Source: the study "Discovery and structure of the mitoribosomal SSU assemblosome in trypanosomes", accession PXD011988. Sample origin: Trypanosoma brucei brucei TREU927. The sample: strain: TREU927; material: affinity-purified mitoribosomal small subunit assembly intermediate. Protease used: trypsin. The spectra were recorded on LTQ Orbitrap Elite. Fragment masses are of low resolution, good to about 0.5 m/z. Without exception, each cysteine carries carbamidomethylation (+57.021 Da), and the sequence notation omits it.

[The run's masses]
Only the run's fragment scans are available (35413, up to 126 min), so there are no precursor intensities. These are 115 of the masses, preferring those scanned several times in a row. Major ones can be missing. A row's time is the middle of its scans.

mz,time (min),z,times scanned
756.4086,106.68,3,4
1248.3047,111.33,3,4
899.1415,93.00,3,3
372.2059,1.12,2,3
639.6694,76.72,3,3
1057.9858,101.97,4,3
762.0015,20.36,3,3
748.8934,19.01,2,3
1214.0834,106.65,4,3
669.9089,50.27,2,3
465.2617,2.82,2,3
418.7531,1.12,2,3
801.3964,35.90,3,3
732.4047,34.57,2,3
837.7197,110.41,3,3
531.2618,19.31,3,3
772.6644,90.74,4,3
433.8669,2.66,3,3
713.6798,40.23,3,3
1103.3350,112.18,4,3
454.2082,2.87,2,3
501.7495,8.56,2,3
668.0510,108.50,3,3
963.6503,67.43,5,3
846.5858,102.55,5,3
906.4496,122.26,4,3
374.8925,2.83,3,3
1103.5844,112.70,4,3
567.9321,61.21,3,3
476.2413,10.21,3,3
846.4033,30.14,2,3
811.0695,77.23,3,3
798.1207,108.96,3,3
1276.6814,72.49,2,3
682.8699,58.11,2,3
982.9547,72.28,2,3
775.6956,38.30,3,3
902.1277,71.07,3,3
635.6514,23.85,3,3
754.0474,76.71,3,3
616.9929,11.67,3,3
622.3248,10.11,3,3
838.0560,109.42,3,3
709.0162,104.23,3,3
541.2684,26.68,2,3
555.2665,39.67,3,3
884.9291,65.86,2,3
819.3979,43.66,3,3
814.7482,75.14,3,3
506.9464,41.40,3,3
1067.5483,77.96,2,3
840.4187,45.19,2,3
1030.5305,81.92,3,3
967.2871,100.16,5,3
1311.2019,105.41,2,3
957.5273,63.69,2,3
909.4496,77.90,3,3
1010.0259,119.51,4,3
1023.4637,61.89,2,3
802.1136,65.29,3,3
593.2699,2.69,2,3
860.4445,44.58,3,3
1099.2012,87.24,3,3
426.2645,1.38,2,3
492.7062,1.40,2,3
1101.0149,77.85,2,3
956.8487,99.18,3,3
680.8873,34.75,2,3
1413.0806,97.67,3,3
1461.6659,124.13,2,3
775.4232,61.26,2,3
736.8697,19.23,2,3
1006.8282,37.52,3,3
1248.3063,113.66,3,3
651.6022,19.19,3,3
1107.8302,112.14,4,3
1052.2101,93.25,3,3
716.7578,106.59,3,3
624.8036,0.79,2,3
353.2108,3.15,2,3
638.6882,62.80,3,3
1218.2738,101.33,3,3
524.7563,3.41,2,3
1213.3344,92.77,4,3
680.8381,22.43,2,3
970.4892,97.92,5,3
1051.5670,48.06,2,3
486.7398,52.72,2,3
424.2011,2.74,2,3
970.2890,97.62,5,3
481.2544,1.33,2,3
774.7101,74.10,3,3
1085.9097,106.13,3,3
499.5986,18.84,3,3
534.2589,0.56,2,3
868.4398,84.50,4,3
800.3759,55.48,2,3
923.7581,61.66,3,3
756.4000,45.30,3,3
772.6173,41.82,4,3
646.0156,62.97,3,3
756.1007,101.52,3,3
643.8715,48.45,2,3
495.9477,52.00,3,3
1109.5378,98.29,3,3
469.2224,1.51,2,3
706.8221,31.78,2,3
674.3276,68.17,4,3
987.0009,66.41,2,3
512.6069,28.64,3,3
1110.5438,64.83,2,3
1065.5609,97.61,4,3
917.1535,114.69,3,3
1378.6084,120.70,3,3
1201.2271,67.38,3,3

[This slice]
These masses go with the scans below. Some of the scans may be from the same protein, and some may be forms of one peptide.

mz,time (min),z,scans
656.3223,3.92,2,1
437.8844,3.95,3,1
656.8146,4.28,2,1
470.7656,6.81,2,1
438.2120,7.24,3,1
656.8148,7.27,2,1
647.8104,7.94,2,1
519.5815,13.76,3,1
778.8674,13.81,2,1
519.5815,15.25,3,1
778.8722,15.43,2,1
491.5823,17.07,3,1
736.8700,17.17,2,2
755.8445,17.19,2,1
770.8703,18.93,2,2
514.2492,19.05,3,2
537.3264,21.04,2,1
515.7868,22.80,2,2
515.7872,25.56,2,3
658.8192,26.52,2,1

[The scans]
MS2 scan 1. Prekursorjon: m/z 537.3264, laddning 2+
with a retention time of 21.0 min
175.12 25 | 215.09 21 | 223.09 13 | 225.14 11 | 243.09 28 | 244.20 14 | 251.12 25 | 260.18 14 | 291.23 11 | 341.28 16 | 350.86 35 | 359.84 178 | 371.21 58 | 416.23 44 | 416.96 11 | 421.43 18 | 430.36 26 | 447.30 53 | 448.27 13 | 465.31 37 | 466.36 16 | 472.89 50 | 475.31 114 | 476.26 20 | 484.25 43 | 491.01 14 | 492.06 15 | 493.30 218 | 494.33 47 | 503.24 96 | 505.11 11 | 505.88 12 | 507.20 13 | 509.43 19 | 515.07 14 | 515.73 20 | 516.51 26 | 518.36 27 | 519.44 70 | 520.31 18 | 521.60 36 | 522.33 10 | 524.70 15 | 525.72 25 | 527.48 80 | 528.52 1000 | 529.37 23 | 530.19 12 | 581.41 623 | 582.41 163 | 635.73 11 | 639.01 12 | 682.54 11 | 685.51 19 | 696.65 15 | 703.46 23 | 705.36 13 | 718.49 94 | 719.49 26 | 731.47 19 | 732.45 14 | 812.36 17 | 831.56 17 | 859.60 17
Marked peaks:
- y1 +R, 175.12
- y3 +PV, 371.21
- y4 +L, 484.25
- y5 +P, 581.41
- y6 +H, 718.49
- y6++, 359.84
- y7++ +L, 416.23
- y8++ +L, 472.89
- b2 +EL, 243.09
- b4 +LH, 493.30
- b6 +PL, 703.46
- b4-H2O, 475.31
- a2, 215.09
- a4, 465.31
- precursor-H2O++, 528.52
- b4-H2O isotope, 476.26
- b4 isotope, 494.33
- y5 isotope, 582.41
- y6 isotope, 719.49
Assignment: ELLHPLPVR
How sure: 99%
Runners-up: none in contention
Source protein: Uncharacterized protein (Tb07.21H15.390, Q57XS1)

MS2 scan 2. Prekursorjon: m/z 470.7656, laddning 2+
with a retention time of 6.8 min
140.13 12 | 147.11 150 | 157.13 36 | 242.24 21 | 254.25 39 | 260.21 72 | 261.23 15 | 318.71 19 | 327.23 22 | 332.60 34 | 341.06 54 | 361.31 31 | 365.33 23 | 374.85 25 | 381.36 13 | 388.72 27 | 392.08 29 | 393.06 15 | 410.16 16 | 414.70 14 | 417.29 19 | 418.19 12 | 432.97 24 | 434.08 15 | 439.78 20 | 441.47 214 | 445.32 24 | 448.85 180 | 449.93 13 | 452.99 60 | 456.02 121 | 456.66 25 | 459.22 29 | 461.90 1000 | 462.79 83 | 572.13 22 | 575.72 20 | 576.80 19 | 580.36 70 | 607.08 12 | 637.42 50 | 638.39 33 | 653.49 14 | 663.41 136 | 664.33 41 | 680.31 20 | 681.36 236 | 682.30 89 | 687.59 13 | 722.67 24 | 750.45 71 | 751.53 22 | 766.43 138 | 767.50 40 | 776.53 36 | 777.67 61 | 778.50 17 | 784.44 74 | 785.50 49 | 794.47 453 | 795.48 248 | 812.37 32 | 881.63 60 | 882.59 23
Marked peaks:
- y1 +K, 147.11
- y2 +I, 260.21
- y3 +T, 361.31
- y6 +PYY, 784.44
- b2 +RP, 254.25
- b4 +YY, 580.36
- b5 +T, 681.36
- b6 +I, 794.47
- y2-H2O, 242.24
- b5-H2O, 663.41
- b6-H2O, 776.53
- y6-H2O or a6, 766.43
- precursor-H2O++, 461.90
- b5 isotope, 682.30
- b6 isotope, 795.48
Assignment: RPYYTIK
How sure: 99%
Runners-up: none in contention
Source protein: Uncharacterized protein (Tb07.21H15.390, Q57XS1)

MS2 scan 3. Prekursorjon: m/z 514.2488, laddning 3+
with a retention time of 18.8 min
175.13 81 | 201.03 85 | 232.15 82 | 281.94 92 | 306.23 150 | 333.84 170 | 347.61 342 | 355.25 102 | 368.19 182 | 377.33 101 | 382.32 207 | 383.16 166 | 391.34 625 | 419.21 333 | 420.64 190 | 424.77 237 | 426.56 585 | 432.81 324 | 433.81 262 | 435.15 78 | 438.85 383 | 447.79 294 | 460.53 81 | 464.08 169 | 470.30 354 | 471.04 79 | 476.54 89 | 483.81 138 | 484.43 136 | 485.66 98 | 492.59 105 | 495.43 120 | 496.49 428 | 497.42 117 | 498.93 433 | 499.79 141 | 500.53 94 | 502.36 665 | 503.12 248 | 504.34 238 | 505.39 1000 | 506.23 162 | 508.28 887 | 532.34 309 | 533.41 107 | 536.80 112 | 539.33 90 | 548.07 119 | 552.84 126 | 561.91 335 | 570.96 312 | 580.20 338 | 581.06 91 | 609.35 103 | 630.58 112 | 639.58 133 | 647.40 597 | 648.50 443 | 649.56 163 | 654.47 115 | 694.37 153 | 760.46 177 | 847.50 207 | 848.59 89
Marked peaks:
- y1 +R, 175.13
- y2 +M, 306.23
- y3 +I, 419.21
- y4 +L, 532.34
- y5 +D, 647.40
- y6 +L, 760.46
- y7 +S, 847.50
- y10++ +SSH, 580.20
- y11+++ +H, 432.81
- b5, 470.30
- b7 +SH, 694.37
- b7++, 347.61
- b8++ +S, 391.34
- b9++ +L, 447.79
- b10++ +D, 505.39
- b11++ +L, 561.91
- b8-H2O++, 382.32
- b9-H2O++, 438.85
- b12-H2O++, 609.35
- precursor-H2O+++, 508.28
- y4 isotope, 533.41
- y7 isotope, 848.59
Assignment: GGMHSSHSLDLIMR
How sure: 99%
Runners-up: none in contention
Source protein: Uncharacterized protein (Tb07.21H15.390, Q57XS1)

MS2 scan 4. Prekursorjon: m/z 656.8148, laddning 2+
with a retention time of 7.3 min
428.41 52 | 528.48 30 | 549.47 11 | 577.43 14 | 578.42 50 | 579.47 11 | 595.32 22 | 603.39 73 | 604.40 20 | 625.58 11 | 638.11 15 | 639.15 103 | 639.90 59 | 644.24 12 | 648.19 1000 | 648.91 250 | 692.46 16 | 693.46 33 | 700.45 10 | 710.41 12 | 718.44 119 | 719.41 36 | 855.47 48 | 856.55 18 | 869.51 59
Marked peaks:
- y5, 603.39
- y6 +N(deam), 718.44
- y7 +H, 855.47
- y7++, 428.41
- y9++ +SI, 528.48
- b5, 595.32
- b6 +N(deam), 710.41
- b5-NH3, 578.42
- b6-NH3, 693.46
- precursor-H2O++, 648.19
- b5-NH3 isotope, 579.47
- y5 isotope, 604.40
- y6 isotope, 719.41
- y7 isotope, 856.55
Assignment: QESIHN(deam)SNNIR
How sure: 75%
Runners-up: none in contention
Source protein: Uncharacterized protein (Tb07.21H15.390, Q57XS1), if the peptide is right

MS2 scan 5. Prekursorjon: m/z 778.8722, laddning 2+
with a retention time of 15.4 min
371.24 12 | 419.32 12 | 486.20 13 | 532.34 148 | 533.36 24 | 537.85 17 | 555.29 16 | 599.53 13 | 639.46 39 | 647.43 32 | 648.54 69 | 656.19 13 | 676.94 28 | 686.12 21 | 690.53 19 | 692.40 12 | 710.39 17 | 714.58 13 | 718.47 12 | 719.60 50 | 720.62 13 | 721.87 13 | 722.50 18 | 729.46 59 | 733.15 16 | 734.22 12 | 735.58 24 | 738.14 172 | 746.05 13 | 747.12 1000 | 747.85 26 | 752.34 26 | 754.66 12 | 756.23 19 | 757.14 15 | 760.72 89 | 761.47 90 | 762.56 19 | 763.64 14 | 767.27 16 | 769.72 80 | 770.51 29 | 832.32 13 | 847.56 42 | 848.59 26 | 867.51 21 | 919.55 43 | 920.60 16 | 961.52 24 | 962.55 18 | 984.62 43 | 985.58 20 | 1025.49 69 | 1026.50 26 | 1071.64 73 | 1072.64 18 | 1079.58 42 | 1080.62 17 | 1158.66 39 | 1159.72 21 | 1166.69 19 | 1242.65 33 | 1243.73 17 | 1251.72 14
Against scan 3, this peptide measures about 16.01 Da heavier. Shared peaks include that scan's y4, y5, y6 and y7.
Marked peaks:
- y4, 532.34
- y5 +D, 647.43
- y6 +L, 760.72
- y7 +S, 847.56
- y8 +H, 984.62
- y9 +S, 1071.64
- y10 +S, 1158.66
- y11++ +H, 648.54
- b10, 1025.49
- y4 isotope, 533.36
- y7 isotope, 848.59
- y8 isotope, 985.58
- b10 isotope, 1026.50
- y9 isotope, 1072.64
- y10 isotope, 1159.72
Assignment: GGM(ox)HSSHSLDLIMR
How sure: 99%
Runners-up: none in contention
Source protein: Uncharacterized protein (Tb07.21H15.390, Q57XS1)

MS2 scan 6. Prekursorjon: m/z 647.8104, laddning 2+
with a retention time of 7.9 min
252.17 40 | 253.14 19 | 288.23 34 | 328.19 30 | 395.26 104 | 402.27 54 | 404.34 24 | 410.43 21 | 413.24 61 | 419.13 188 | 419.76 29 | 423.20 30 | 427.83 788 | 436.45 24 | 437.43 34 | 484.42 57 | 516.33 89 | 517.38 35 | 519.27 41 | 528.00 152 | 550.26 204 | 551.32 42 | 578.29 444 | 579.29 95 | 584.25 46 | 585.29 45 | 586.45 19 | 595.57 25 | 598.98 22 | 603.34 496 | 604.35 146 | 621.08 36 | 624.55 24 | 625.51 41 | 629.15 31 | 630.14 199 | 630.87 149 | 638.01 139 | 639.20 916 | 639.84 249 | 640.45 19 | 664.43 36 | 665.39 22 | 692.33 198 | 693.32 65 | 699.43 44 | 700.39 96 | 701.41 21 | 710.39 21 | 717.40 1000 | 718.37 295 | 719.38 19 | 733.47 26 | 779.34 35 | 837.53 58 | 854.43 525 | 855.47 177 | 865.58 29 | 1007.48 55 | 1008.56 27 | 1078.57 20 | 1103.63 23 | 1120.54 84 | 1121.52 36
Marked peaks:
- y2 +IR, 288.23
- y3 +N, 402.27
- y4 +N, 516.33
- y5 +S, 603.34
- y6 +N, 717.40
- y7 +H, 854.43
- y7++, 427.83
- y8++ +I, 484.42
- y9++ +S, 528.00
- b3 +(pyro)-QES, 328.19
- b5 +IH, 578.29
- b6 +N, 692.33
- b7 +S, 779.34
- b9 +NN, 1007.48
- b10 +I, 1120.54
- y6-H2O, 699.43
- y6-NH3, 700.39
- b4-H2O, 423.20
- a4, 413.24
- a5, 550.26
- precursor-H2O++, 639.20
- y4 isotope, 517.38
- b5 isotope, 579.29
- y5 isotope, 604.35
- b6 isotope, 693.32
- y6-NH3 isotope, 701.41
- y6 isotope, 718.37
- y7 isotope, 855.47
- b9 isotope, 1008.56
- b10 isotope, 1121.52
Assignment: (pyro)-QESIHNSNNIR
How sure: 99%
Runners-up: none in contention
Source protein: Uncharacterized protein (Tb07.21H15.390, Q57XS1)

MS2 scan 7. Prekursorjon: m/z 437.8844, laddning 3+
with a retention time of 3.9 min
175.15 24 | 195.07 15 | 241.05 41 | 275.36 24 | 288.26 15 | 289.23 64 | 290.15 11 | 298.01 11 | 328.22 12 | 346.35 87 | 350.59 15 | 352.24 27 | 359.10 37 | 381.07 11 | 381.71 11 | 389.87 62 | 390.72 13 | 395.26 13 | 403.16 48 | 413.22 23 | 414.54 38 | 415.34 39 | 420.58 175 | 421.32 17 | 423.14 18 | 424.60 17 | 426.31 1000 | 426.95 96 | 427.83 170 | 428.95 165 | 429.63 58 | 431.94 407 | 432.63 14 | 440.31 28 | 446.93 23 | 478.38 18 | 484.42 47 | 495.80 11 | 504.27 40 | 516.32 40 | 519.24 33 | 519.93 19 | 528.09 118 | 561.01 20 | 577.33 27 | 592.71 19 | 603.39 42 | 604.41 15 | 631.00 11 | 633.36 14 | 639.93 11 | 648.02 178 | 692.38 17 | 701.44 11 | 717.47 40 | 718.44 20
Against scan 6, this peptide measures about 17.03 Da heavier. Shared peaks include scan 6's y4, y5, y6, y7++, y8++ and y9++.
Marked peaks:
- y1 +R, 175.15
- y4 +NNI, 516.32
- y5 +S, 603.39
- y6 +N, 717.47
- y7++ +H, 427.83
- y8++ +I, 484.42
- y9++ +S, 528.09
- b4-H2O, 440.31
- b5-H2O, 577.33
- b6-H2O++ or y9-H2O+++, 346.35
- precursor-H2O+++, 431.94
- y5 isotope, 604.41
- y6 isotope, 718.44
Assignment: QESIHNSNNIR
How sure: 99%
Runners-up: none in contention
Source protein: Uncharacterized protein (Tb07.21H15.390, Q57XS1)

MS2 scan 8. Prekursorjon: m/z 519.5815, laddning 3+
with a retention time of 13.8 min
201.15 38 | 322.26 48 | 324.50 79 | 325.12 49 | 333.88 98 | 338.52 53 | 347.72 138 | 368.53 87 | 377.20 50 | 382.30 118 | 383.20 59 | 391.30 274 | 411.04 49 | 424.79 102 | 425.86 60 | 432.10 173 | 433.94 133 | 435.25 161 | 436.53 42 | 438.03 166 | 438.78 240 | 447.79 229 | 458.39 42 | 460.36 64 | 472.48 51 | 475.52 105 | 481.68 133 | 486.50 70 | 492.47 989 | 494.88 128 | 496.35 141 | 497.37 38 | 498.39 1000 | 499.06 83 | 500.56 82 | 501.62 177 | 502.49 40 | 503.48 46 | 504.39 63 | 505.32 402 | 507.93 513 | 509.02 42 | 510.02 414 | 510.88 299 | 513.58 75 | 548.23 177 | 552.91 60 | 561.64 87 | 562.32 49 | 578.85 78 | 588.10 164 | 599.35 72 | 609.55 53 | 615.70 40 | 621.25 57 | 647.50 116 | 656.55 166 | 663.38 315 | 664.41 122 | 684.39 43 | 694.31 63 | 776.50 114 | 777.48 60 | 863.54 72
Compared with scan 3, this peptide measures about 16.00 Da heavier. Shared peaks include that scan's b7, b7++, b8++, b9++, b10++ and b11++. Shifted by that mass: scan 3's y2 to 322.26, y3 to 435.25, y4 to 548.23, y5 to 663.38, y6 to 776.50.
Marked peaks:
- y2 +M(ox)R, 322.26
- y3 +I, 435.25
- y4 +L, 548.23
- y5 +D, 663.38
- y6 +L, 776.50
- y7 +S, 863.54
- y10++ +SSH, 588.10
- y11++ +H, 656.55
- y11+++, 438.03
- y12+++ +M, 481.68
- b7, 694.31
- b7++, 347.72
- b8++ +S, 391.30
- b9++ +L, 447.79
- b10++ +D, 505.32
- b11++ +L, 561.64
- y11-H2O++, 647.50
- b8-H2O++, 382.30
- b9-H2O++, 438.78
- b10-H2O++, 496.35
- y7++ or y11-H2O+++, 432.10
- y5 isotope, 664.41
- y6 isotope, 777.48
Assignment: GGMHSSHSLDLIM(ox)R
How sure: 99%
Runners-up: none in contention
Source protein: Uncharacterized protein (Tb07.21H15.390, Q57XS1)

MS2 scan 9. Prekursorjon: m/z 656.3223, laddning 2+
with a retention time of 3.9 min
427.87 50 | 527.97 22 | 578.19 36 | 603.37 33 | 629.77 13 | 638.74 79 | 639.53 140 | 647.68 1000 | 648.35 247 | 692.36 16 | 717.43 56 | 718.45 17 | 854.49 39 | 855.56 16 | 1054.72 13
Same neutral mass as scan 7, in a different charge state and at about the same time. Recurring here: scan 7's y5, y6, y7++ and y9++.
Marked peaks:
- y5, 603.37
- y6 +N, 717.43
- y7 +H, 854.49
- y7++, 427.87
- y9++ +SI, 527.97
- b5-NH3, 578.19
- b6-NH3, 692.36
- precursor-H2O++, 647.68
- y6 isotope, 718.45
- y7 isotope, 855.56
Assignment: QESIHNSNNIR
How sure: 90%
Runners-up: none in contention
Source protein: Uncharacterized protein (Tb07.21H15.390, Q57XS1)

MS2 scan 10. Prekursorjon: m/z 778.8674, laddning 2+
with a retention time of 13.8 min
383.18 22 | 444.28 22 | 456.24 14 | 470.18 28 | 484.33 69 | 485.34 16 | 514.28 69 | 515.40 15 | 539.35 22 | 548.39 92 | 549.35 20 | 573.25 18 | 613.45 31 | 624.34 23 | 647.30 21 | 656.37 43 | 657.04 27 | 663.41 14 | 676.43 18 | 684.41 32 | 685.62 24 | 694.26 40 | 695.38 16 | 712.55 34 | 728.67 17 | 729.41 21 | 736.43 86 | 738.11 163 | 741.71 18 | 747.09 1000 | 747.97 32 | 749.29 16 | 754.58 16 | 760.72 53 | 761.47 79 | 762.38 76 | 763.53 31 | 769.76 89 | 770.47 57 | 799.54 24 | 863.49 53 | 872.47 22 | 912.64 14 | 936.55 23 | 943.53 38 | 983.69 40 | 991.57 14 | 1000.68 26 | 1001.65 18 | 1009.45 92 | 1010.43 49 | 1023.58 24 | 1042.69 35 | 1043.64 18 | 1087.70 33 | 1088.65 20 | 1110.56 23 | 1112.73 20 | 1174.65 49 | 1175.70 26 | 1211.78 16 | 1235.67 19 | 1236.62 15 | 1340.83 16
Same neutral mass as scan 8, at another charge and at about the same time. Recurring here: that scan's b7, y4, y5, y7 and y11++.
Marked peaks:
- y4, 548.39
- y5 +D, 663.41
- y7 +SL, 863.49
- y8 +H, 1000.68
- y9 +S, 1087.70
- y10 +S, 1174.65
- y11++ +H, 656.37
- b4, 383.18
- b5 +S, 470.18
- b7 +SH, 694.26
- b10 +SLD, 1009.45
- b12 +LI, 1235.67
- b6-H2O, 539.35
- precursor-H2O++, 769.76
- y4 isotope, 549.35
- b7 isotope, 695.38
- y8 isotope, 1001.65
- b10 isotope, 1010.43
- y9 isotope, 1088.65
- y10 isotope, 1175.70
- b12 isotope, 1236.62
Assignment: GGMHSSHSLDLIM(ox)R
How sure: 99%
Runners-up: none in contention
Source protein: Uncharacterized protein (Tb07.21H15.390, Q57XS1)

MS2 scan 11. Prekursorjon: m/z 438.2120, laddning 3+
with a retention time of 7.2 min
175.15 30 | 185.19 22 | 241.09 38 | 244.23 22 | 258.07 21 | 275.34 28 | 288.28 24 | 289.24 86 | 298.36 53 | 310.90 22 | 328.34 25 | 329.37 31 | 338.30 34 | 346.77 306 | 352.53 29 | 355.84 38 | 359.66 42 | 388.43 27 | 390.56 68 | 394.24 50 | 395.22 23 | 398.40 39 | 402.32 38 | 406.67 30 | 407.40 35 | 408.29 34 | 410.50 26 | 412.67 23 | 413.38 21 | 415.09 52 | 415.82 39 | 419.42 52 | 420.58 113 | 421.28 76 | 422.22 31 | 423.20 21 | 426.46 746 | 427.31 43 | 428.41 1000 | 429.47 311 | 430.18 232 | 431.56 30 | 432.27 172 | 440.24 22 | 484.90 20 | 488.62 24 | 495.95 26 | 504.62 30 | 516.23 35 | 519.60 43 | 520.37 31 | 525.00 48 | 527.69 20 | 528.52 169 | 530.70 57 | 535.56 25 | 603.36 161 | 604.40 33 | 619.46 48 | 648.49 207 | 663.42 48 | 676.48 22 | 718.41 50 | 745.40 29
Relative to scan 7, the neutral mass is about 0.98 Da heavier. Shared peaks include that scan's y1, y4, y5 and y9++.
Marked peaks:
- y1 +R, 175.15
- y2 +I, 288.28
- y3 +N, 402.32
- y4 +N, 516.23
- y5 +S, 603.36
- y6 +N(deam), 718.41
- y7++ +H, 428.41
- y9++ +SI, 528.52
- b2 +QE, 258.07
- b5-H2O++, 289.24
- a4, 430.18
- b6-H2O++ or y9-H2O+++, 346.77
- precursor-H2O+++, 432.27
- y5 isotope, 604.40
Assignment: QESIHN(deam)SNNIR
How sure: 95%
Runners-up: none in contention
Source protein: Uncharacterized protein (Tb07.21H15.390, Q57XS1)

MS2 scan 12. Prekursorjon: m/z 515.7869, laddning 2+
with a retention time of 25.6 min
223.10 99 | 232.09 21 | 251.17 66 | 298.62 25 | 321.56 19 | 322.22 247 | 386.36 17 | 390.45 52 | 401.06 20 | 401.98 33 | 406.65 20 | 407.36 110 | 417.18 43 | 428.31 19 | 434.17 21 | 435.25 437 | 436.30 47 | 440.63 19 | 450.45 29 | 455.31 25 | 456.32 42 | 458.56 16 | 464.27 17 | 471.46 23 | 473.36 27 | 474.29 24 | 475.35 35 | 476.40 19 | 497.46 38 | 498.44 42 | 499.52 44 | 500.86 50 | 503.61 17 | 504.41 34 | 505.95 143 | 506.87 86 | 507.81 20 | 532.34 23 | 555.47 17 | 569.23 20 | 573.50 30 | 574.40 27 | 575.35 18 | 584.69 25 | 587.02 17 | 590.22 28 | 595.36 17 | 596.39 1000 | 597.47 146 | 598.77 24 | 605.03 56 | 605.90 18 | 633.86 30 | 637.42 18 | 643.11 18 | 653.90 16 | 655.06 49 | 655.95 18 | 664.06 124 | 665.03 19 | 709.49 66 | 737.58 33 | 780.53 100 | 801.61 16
Marked peaks:
- y6, 596.39
- y7 +L, 709.49
- y8 +A, 780.53
- b2 +SY, 251.17
- b3 +A, 322.22
- b4 +L, 435.25
- b5 +P, 532.34
- b4-H2O, 417.18
- a2, 223.10
- a4, 407.36
- b4 isotope, 436.30
- y6 isotope, 597.47
Assignment: SYALPPAVGR
How sure: 99%
Runners-up: none in contention
Source protein: Uncharacterized protein (Tb07.21H15.390, Q57XS1)

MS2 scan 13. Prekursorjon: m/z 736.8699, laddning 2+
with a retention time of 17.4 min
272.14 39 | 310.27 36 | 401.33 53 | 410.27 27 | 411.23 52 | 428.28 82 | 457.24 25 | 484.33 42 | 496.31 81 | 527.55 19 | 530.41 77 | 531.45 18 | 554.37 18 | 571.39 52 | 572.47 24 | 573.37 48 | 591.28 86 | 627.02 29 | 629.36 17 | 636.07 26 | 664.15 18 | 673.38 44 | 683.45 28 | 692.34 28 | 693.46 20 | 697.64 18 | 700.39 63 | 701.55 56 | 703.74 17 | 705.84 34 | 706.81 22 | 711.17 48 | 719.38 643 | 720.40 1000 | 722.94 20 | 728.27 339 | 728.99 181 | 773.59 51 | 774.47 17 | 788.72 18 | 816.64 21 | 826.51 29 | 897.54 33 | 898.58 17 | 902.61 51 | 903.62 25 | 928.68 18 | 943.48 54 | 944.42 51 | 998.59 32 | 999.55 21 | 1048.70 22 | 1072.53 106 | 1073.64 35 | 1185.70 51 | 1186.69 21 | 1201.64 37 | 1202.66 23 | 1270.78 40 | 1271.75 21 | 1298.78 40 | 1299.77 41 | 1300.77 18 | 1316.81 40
Marked peaks:
- y3 +ILR, 401.33
- y4 +E, 530.41
- y6 +NE, 773.59
- y7 +E, 902.61
- y10 +AVE, 1201.64
- y11 +D, 1316.81
- b2 +RD, 272.14
- b5 +AVE, 571.39
- b6 +E, 700.39
- b8 +NE, 943.48
- b9 +E, 1072.53
- b10 +I, 1185.70
- y11-NH3, 1299.77
- b5-NH3, 554.37
- b6-NH3, 683.45
- a11, 1270.78
- precursor-H2O++, 728.27
- y4 isotope, 531.45
- b5 isotope, 572.47
- y6 isotope, 774.47
- y7 isotope, 903.62
- b9 isotope, 1073.64
- b10 isotope, 1186.69
- y10 isotope, 1202.66
- y11-NH3 isotope, 1300.77
Assignment: RDAVEENEEILR
How sure: 99%
Runners-up: none in contention
Source protein: Uncharacterized protein (Tb07.21H15.390, Q57XS1)

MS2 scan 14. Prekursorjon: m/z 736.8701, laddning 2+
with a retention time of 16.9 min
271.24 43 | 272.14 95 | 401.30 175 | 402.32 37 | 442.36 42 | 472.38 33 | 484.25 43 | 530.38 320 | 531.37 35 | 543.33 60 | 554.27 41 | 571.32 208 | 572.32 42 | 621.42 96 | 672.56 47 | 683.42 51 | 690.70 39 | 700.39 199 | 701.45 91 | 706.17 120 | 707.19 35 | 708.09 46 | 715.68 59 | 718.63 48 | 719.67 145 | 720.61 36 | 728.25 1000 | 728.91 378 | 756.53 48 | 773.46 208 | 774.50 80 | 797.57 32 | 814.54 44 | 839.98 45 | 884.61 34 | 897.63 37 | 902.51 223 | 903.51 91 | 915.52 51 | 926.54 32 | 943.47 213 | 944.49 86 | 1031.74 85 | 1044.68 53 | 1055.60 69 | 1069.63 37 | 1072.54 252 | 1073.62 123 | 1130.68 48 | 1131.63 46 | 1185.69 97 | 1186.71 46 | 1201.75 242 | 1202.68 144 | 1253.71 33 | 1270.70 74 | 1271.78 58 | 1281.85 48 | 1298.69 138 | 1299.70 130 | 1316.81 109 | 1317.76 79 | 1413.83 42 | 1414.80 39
The same precursor as scan 13. The peaks in common include scan 13's b9, b10, y3, y4, y6, y7, y10 and y11.
Marked peaks:
- y3 +ILR, 401.30
- y4 +E, 530.38
- y6 +NE, 773.46
- y7 +E, 902.51
- y8 +E, 1031.74
- y9 +V, 1130.68
- y10 +A, 1201.75
- y11 +D, 1316.81
- b2 +RD, 272.14
- b4 +AV, 442.36
- b5 +E, 571.32
- b6 +E, 700.39
- b7 +N, 814.54
- b8 +E, 943.47
- b9 +E, 1072.54
- b10 +I, 1185.69
- b11 +L, 1298.69
- y2-NH3, 271.24
- y6-NH3, 756.53
- y7-H2O, 884.61
- b5-NH3, 554.27
- b6-NH3, 683.42
- b8-NH3, 926.54
- b9-NH3, 1055.60
- a5, 543.33
- a8, 915.52
- a11, 1270.70
- precursor-H2O++, 728.25
- y3 isotope, 402.32
- y4 isotope, 531.37
- b5 isotope, 572.32
- b6 isotope, 701.45
- y6 isotope, 774.50
- y7 isotope, 903.51
- b8 isotope, 944.49
- b9 isotope, 1073.62
- b10 isotope, 1186.71
- y10 isotope, 1202.68
- y11 isotope, 1317.76
Assignment: RDAVEENEEILR
How sure: 99%
Runners-up: none in contention
Source protein: Uncharacterized protein (Tb07.21H15.390, Q57XS1)

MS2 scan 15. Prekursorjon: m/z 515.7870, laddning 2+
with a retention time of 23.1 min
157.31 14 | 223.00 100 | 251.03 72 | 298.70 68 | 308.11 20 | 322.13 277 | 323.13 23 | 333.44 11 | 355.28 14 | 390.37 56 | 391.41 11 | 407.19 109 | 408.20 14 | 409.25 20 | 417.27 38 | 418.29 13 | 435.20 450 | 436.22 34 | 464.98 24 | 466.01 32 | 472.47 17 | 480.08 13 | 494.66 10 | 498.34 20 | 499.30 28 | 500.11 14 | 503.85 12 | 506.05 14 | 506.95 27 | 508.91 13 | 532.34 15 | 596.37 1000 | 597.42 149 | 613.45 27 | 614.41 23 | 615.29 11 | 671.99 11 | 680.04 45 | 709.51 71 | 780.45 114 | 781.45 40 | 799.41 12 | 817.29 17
Same precursor as scan 12, but 3 min earlier. Recurring here: that scan's b2, b3, b4, y6, y7 and y8.
Marked peaks:
- y5, 499.30
- y6 +P, 596.37
- y6++, 298.70
- y7 +L, 709.51
- y8 +A, 780.45
- b2 +SY, 251.03
- b3 +A, 322.13
- b4 +L, 435.20
- b4-H2O, 417.27
- a2, 223.00
- a4, 407.19
- precursor-H2O++, 506.95
- b4-H2O isotope, 418.29
- b4 isotope, 436.22
- y6 isotope, 597.42
Assignment: SYALPPAVGR
How sure: 99%
Runners-up: none in contention
Source protein: Uncharacterized protein (Tb07.21H15.390, Q57XS1)

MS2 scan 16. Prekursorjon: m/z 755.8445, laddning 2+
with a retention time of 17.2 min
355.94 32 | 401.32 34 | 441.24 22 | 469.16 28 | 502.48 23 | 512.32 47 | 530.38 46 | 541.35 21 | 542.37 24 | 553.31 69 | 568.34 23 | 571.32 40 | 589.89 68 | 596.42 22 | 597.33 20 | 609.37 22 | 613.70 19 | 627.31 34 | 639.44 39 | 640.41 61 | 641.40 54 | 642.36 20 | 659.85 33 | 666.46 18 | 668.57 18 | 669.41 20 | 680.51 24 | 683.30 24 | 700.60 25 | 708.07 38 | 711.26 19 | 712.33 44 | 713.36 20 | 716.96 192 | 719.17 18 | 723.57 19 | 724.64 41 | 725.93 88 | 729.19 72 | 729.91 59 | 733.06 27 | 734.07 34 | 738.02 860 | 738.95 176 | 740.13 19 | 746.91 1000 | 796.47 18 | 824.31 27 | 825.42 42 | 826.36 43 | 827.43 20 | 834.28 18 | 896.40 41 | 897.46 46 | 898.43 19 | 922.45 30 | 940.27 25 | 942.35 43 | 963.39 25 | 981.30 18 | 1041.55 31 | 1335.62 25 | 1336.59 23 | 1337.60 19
Relative to scan 14, this peptide measures about 37.95 Da heavier. Recurring here: that scan's b5, y3 and y4. Moved by the same mass: that scan's b6 to 738.02.
Marked peaks:
- y3 +ILR, 401.32
- y4 +E, 530.38
- b5, 571.32
- b6 +E(ca), 738.02
- y4-H2O, 512.32
- y7-H2O, 922.45
- b5-H2O, 553.31
- b8-H2O, 963.39
- a7, 824.31
- precursor-H2O++, 746.91
- b6 isotope, 738.95
Assignment: RDAVEENEEILR with a calcium ion in place of two protons (+37.947 Da); the site is not settled
How sure: 90%
Runners-up: none in contention
Source protein: Uncharacterized protein (Tb07.21H15.390, Q57XS1)

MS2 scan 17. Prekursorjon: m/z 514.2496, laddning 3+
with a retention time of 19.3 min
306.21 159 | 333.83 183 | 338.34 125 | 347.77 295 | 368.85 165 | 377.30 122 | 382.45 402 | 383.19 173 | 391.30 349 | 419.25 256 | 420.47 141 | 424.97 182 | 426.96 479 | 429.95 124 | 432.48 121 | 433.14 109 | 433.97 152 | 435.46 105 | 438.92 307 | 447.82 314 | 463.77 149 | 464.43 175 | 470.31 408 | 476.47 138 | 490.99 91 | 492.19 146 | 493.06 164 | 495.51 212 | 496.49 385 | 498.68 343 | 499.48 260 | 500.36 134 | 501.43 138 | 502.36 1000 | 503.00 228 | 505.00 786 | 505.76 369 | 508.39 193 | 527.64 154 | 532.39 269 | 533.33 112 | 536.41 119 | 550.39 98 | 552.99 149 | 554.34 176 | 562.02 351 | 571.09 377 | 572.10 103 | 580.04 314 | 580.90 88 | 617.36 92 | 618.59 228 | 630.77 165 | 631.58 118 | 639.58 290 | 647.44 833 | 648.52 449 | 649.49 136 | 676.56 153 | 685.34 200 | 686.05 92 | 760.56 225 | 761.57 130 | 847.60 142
Same precursor as scan 3. Recurring here: scan 3's b11++, y2, y3, y4, y5, y6, y7 and y10++.
Marked peaks:
- y2 +MR, 306.21
- y3 +I, 419.25
- y4 +L, 532.39
- y5 +D, 647.44
- y6 +L, 760.56
- y7 +S, 847.60
- y8++ +H, 493.06
- y9++ +S, 536.41
- y10++ +S, 580.04
- b4, 383.19
- b5 +S, 470.31
- b7++ +SH, 347.77
- b8++ +S, 391.30
- b9++ +L, 447.82
- b11++ +DL, 562.02
- b12++ +I, 618.59
- y4 isotope, 533.33
- y6 isotope, 761.57
Assignment: GGMHSSHSLDLIMR
How sure: 99%
Runners-up: none in contention
Source protein: Uncharacterized protein (Tb07.21H15.390, Q57XS1)

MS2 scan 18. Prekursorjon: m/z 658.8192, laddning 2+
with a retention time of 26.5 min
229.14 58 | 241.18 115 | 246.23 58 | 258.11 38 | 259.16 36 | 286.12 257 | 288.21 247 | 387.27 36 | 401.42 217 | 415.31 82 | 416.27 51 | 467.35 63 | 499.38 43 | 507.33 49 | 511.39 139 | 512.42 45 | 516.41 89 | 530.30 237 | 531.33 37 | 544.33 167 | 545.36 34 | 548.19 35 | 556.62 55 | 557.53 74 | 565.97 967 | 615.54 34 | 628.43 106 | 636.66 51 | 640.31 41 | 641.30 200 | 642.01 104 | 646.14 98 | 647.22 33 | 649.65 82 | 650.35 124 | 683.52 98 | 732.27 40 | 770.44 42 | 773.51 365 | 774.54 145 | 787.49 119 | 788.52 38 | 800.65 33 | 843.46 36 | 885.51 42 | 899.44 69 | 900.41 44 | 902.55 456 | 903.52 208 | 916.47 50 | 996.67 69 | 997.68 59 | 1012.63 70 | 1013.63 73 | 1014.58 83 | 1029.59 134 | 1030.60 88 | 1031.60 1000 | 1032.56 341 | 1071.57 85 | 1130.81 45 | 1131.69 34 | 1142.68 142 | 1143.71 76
Against scan 13, the neutral mass is about 156.10 Da lighter. Shared peaks include that scan's y3, y4, y6 and y7. Shifted by that mass: scan 13's b5 to 415.31 (b4 here), b6 to 544.33 (b5 here), b8 to 787.49 (b7 here), b9 to 916.47 (b8 here), b10 to 1029.59 (b9 here).
Marked peaks:
- y2 +LR, 288.21
- y3 +I, 401.42
- y4 +E, 530.30
- y6 +NE, 773.51
- y7 +E, 902.55
- y8 +E, 1031.60
- y9 +V, 1130.81
- y9++, 565.97
- b3 +DAV, 286.12
- b4 +E, 415.31
- b5 +E, 544.33
- b7 +NE, 787.49
- b8 +E, 916.47
- b9 +I, 1029.59
- b10 +L, 1142.68
- y7-NH3, 885.51
- y8-H2O, 1013.63
- y8-NH3, 1014.58
- b6-H2O, 640.31
- b6-NH3, 641.30
- b7-NH3, 770.44
- b8-NH3, 899.44
- b9-NH3, 1012.63
- a3, 258.11
- y8++ or a5, 516.41
- y4 isotope, 531.33
- b5 isotope, 545.36
- y6 isotope, 774.54
- b7 isotope, 788.52
- b8-NH3 isotope, 900.41
- y7 isotope, 903.52
- b9 isotope, 1030.60
- y8 isotope, 1032.56
- y9 isotope, 1131.69
- b10 isotope, 1143.71
Assignment: DAVEENEEILR
How sure: 99%
Runners-up: none in contention
Source protein: Uncharacterized protein (Tb07.21H15.390, Q57XS1)

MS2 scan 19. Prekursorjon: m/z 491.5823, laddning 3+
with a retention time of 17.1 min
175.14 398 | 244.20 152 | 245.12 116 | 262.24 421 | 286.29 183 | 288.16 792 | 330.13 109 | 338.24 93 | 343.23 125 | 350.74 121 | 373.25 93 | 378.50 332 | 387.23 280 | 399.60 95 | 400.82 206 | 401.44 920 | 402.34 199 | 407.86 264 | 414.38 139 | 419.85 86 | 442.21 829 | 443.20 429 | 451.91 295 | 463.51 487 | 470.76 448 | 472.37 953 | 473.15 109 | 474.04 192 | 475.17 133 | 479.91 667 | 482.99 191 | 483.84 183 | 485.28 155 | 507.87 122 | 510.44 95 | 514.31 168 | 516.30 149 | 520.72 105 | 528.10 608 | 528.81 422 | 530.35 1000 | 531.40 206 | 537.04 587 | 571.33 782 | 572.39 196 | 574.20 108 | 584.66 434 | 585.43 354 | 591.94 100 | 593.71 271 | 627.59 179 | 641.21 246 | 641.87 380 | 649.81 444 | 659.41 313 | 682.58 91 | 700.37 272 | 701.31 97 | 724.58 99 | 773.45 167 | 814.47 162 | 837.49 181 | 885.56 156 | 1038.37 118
The same neutral mass as scan 13, at another charge and at about the same time. Shared peaks include that scan's b5, b6, y3, y4 and y6.
Marked peaks:
- y1 +R, 175.14
- y2 +L, 288.16
- y3 +I, 401.44
- y4 +E, 530.35
- y5 +E, 659.41
- y6 +N, 773.45
- y6++, 387.23
- y7++ +E, 451.91
- y8++ +E, 516.30
- b3 +RDA, 343.23
- b4 +V, 442.21
- b5 +E, 571.33
- b5++, 286.29
- b6 +E, 700.37
- b6++, 350.74
- b7 +N, 814.47
- b7++, 407.86
- b8++ +E, 472.37
- b9++ +E, 537.04
- b11++ +IL, 649.81
- a2, 244.20
- y3 isotope, 402.34
- y4 isotope, 531.40
- b5 isotope, 572.39
- b6 isotope, 701.31
Assignment: RDAVEENEEILR
How sure: 99%
Runners-up: none in contention
Source protein: Uncharacterized protein (Tb07.21H15.390, Q57XS1)

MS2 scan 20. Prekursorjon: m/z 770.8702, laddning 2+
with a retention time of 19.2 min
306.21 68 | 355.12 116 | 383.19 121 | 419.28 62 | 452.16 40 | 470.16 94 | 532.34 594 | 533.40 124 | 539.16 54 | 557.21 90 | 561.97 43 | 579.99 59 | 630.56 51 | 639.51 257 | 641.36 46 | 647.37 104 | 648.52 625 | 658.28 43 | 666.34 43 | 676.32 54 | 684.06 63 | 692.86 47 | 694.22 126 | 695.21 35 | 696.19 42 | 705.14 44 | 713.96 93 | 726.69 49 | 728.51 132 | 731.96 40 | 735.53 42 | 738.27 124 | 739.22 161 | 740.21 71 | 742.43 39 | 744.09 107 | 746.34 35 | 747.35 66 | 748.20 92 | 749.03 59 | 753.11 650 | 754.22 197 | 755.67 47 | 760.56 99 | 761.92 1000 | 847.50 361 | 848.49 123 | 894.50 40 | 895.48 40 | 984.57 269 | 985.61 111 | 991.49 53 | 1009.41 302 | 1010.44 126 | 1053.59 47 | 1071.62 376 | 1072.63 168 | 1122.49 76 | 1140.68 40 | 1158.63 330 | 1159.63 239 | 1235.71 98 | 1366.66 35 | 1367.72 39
Same neutral mass as scan 17, in a different charge state and at about the same time. The peaks in common include scan 17's b5, y2, y3, y4, y5, y6, y7 and y10++.
Marked peaks:
- y2 +MR, 306.21
- y3 +I, 419.28
- y4 +L, 532.34
- y5 +D, 647.37
- y6 +L, 760.56
- y7 +S, 847.50
- y8 +H, 984.57
- y9 +S, 1071.62
- y10 +S, 1158.63
- y10++, 579.99
- y11++ +H, 648.52
- y12++ +M, 713.96
- b4, 383.19
- b5 +S, 470.16
- b6 +S, 557.21
- b7 +H, 694.22
- b9 +SL, 894.50
- b10 +D, 1009.41
- b11 +L, 1122.49
- b12 +I, 1235.71
- b13 +M, 1366.66
- y9-H2O, 1053.59
- y10-H2O, 1140.68
- y11-H2O++, 639.51
- b5-H2O, 452.16
- b6-H2O, 539.16
- b7-H2O, 676.32
- b10-H2O, 991.49
- a4, 355.12
- a7, 666.34
- precursor-H2O++, 761.92
- y4 isotope, 533.40
- b7 isotope, 695.21
- y7 isotope, 848.49
- y8 isotope, 985.61
- b10 isotope, 1010.44
- y9 isotope, 1072.63
- y10 isotope, 1159.63
Assignment: GGMHSSHSLDLIMR
How sure: 99%
Runners-up: none in contention
Source protein: Uncharacterized protein (Tb07.21H15.390, Q57XS1)

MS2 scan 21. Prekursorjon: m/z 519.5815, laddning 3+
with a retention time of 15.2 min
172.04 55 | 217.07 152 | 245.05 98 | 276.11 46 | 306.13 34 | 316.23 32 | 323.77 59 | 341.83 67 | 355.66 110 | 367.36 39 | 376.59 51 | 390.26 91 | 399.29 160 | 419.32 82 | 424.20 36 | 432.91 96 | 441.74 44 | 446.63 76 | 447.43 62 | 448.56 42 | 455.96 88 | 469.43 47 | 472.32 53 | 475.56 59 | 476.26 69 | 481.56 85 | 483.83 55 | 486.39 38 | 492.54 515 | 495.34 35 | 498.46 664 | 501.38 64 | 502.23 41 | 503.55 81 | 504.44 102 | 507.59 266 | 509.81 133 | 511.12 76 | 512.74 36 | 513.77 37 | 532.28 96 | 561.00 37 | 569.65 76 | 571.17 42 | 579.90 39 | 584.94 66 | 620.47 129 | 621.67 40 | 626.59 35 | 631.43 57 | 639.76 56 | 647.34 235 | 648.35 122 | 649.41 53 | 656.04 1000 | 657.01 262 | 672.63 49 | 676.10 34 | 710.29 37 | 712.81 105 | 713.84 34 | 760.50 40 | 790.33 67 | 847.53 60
The same neutral mass as scan 5, in a different charge state and at about the same time. The peaks in common include scan 5's y4, y5, y6 and y7.
Marked peaks:
- y2 +MR, 306.13
- y3 +I, 419.32
- y4 +L, 532.28
- y5 +D, 647.34
- y6 +L, 760.50
- y7 +S, 847.53
- y8++ +H, 492.54
- y10++ +SS, 579.90
- y11+++ +H, 432.91
- b7, 710.29
- b7++, 355.66
- b9++ +SL, 455.96
- b8-H2O++, 390.26
- b10-H2O++, 504.44
- b8++ or b4, 399.29
Assignment: GGM(ox)HSSHSLDLIMR
How sure: 99%
Runners-up: none in contention
Source protein: Uncharacterized protein (Tb07.21H15.390, Q57XS1)

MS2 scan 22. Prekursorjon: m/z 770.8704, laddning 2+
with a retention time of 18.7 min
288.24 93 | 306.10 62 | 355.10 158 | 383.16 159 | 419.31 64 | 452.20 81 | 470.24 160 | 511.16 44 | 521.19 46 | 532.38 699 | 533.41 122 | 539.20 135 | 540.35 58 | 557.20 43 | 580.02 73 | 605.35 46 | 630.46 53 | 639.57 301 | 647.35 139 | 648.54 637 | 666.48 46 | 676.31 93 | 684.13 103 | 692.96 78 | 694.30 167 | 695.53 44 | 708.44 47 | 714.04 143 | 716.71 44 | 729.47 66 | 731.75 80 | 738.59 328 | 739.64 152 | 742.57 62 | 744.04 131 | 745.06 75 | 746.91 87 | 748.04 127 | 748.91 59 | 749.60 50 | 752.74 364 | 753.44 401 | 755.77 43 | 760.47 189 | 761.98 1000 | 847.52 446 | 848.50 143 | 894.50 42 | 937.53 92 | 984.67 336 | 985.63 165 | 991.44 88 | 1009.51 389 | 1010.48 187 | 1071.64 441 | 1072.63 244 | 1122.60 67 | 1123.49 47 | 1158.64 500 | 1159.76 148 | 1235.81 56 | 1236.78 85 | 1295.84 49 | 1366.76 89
The same precursor as scan 20. Shared peaks include scan 20's y6, y7, y8, y9, y10, y10++, y11++ and y12++.
Marked peaks:
- y2 +MR, 306.10
- y3 +I, 419.31
- y4 +L, 532.38
- y5 +D, 647.35
- y6 +L, 760.47
- y7 +S, 847.52
- y8 +H, 984.67
- y9 +S, 1071.64
- y10 +S, 1158.64
- y10++, 580.02
- y11 +H, 1295.84
- y11++, 648.54
- y12++ +M, 714.04
- b4, 383.16
- b5 +S, 470.24
- b6 +S, 557.20
- b7 +H, 694.30
- b9 +SL, 894.50
- b10 +D, 1009.51
- b11 +L, 1122.60
- b12 +I, 1235.81
- b13 +M, 1366.76
- b13++, 684.13
- y2-H2O, 288.24
- y5-NH3, 630.46
- y11-H2O++, 639.57
- b5-H2O, 452.20
- b6-H2O, 539.20
- b7-H2O, 676.31
- b10-H2O, 991.44
- a4, 355.10
- precursor-H2O++, 761.98
- y4 isotope, 533.41
- b6-H2O isotope, 540.35
- y7 isotope, 848.50
- y8 isotope, 985.63
- b10 isotope, 1010.48
- y9 isotope, 1072.63
- b11 isotope, 1123.49
- y10 isotope, 1159.76
Assignment: GGMHSSHSLDLIMR
How sure: 99%
Runners-up: none in contention
Source protein: Uncharacterized protein (Tb07.21H15.390, Q57XS1)

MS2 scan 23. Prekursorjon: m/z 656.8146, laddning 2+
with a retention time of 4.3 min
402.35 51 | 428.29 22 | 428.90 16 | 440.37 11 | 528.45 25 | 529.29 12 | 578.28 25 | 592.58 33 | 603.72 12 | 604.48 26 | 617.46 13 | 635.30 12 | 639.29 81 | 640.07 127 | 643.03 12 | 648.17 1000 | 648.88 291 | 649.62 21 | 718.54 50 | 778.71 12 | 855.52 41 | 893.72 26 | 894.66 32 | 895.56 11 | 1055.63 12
Same neutral mass as scan 11, at another charge, but 3 min earlier. A modification may sit on another residue here, which would move the fragments between the two sites. The peaks in common include that scan's y3, y6, y7++ and y9++.
Marked peaks:
- y3 +NIR, 402.35
- y5 +SN(deam), 604.48
- y6 +N, 718.54
- y7 +H, 855.52
- y7++, 428.29
- y9++ +SI, 528.45
- b5-NH3, 578.28
- precursor-H2O++, 648.17
Assignment: QESIHNSN(deam)NIR
How sure: 85%
Runners-up: QESIHN(deam)SNNIR, probability 10%
Source protein: Uncharacterized protein (Tb07.21H15.390, Q57XS1)

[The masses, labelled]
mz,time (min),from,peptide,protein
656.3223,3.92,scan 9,QESIHNSNNIR,Tb07.21H15.390
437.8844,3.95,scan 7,QESIHNSNNIR,Tb07.21H15.390
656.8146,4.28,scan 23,QESIHNSN(deam)NIR (site uncertain),Tb07.21H15.390
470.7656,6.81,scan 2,RPYYTIK,Tb07.21H15.390
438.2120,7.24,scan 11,QESIHN(deam)SNNIR,Tb07.21H15.390
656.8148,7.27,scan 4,QESIHN(deam)SNNIR (uncertain),"Tb07.21H15.390, if the peptide is right"
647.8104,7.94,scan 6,(pyro)-QESIHNSNNIR,Tb07.21H15.390
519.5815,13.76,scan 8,GGMHSSHSLDLIM(ox)R,Tb07.21H15.390
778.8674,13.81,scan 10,GGMHSSHSLDLIM(ox)R,Tb07.21H15.390
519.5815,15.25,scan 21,GGM(ox)HSSHSLDLIMR,Tb07.21H15.390
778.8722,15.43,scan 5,GGM(ox)HSSHSLDLIMR,Tb07.21H15.390
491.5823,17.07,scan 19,RDAVEENEEILR,Tb07.21H15.390
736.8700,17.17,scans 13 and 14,RDAVEENEEILR,Tb07.21H15.390
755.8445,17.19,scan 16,"RDAVEENEEILR plus a calcium ion in place of two protons (+37.947 Da), site not determined",Tb07.21H15.390
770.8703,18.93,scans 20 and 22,GGMHSSHSLDLIMR,Tb07.21H15.390
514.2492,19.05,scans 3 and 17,GGMHSSHSLDLIMR,Tb07.21H15.390
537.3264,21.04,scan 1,ELLHPLPVR,Tb07.21H15.390
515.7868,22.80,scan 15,SYALPPAVGR,Tb07.21H15.390
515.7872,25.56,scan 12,SYALPPAVGR,Tb07.21H15.390
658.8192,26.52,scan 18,DAVEENEEILR,Tb07.21H15.390

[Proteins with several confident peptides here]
- Scans 1, 2, 3, 5, 6, 7, 8, 9, 10, 11, 12, 13, 14, 15, 16, 17, 18, 19, 20, 21, 22 and 23: 7 peptides of Uncharacterized protein (Tb07.21H15.390, Q57XS1). These scans cover residues 17-25 and 34-87 of its 154 residues. Scan 4 may belong here too.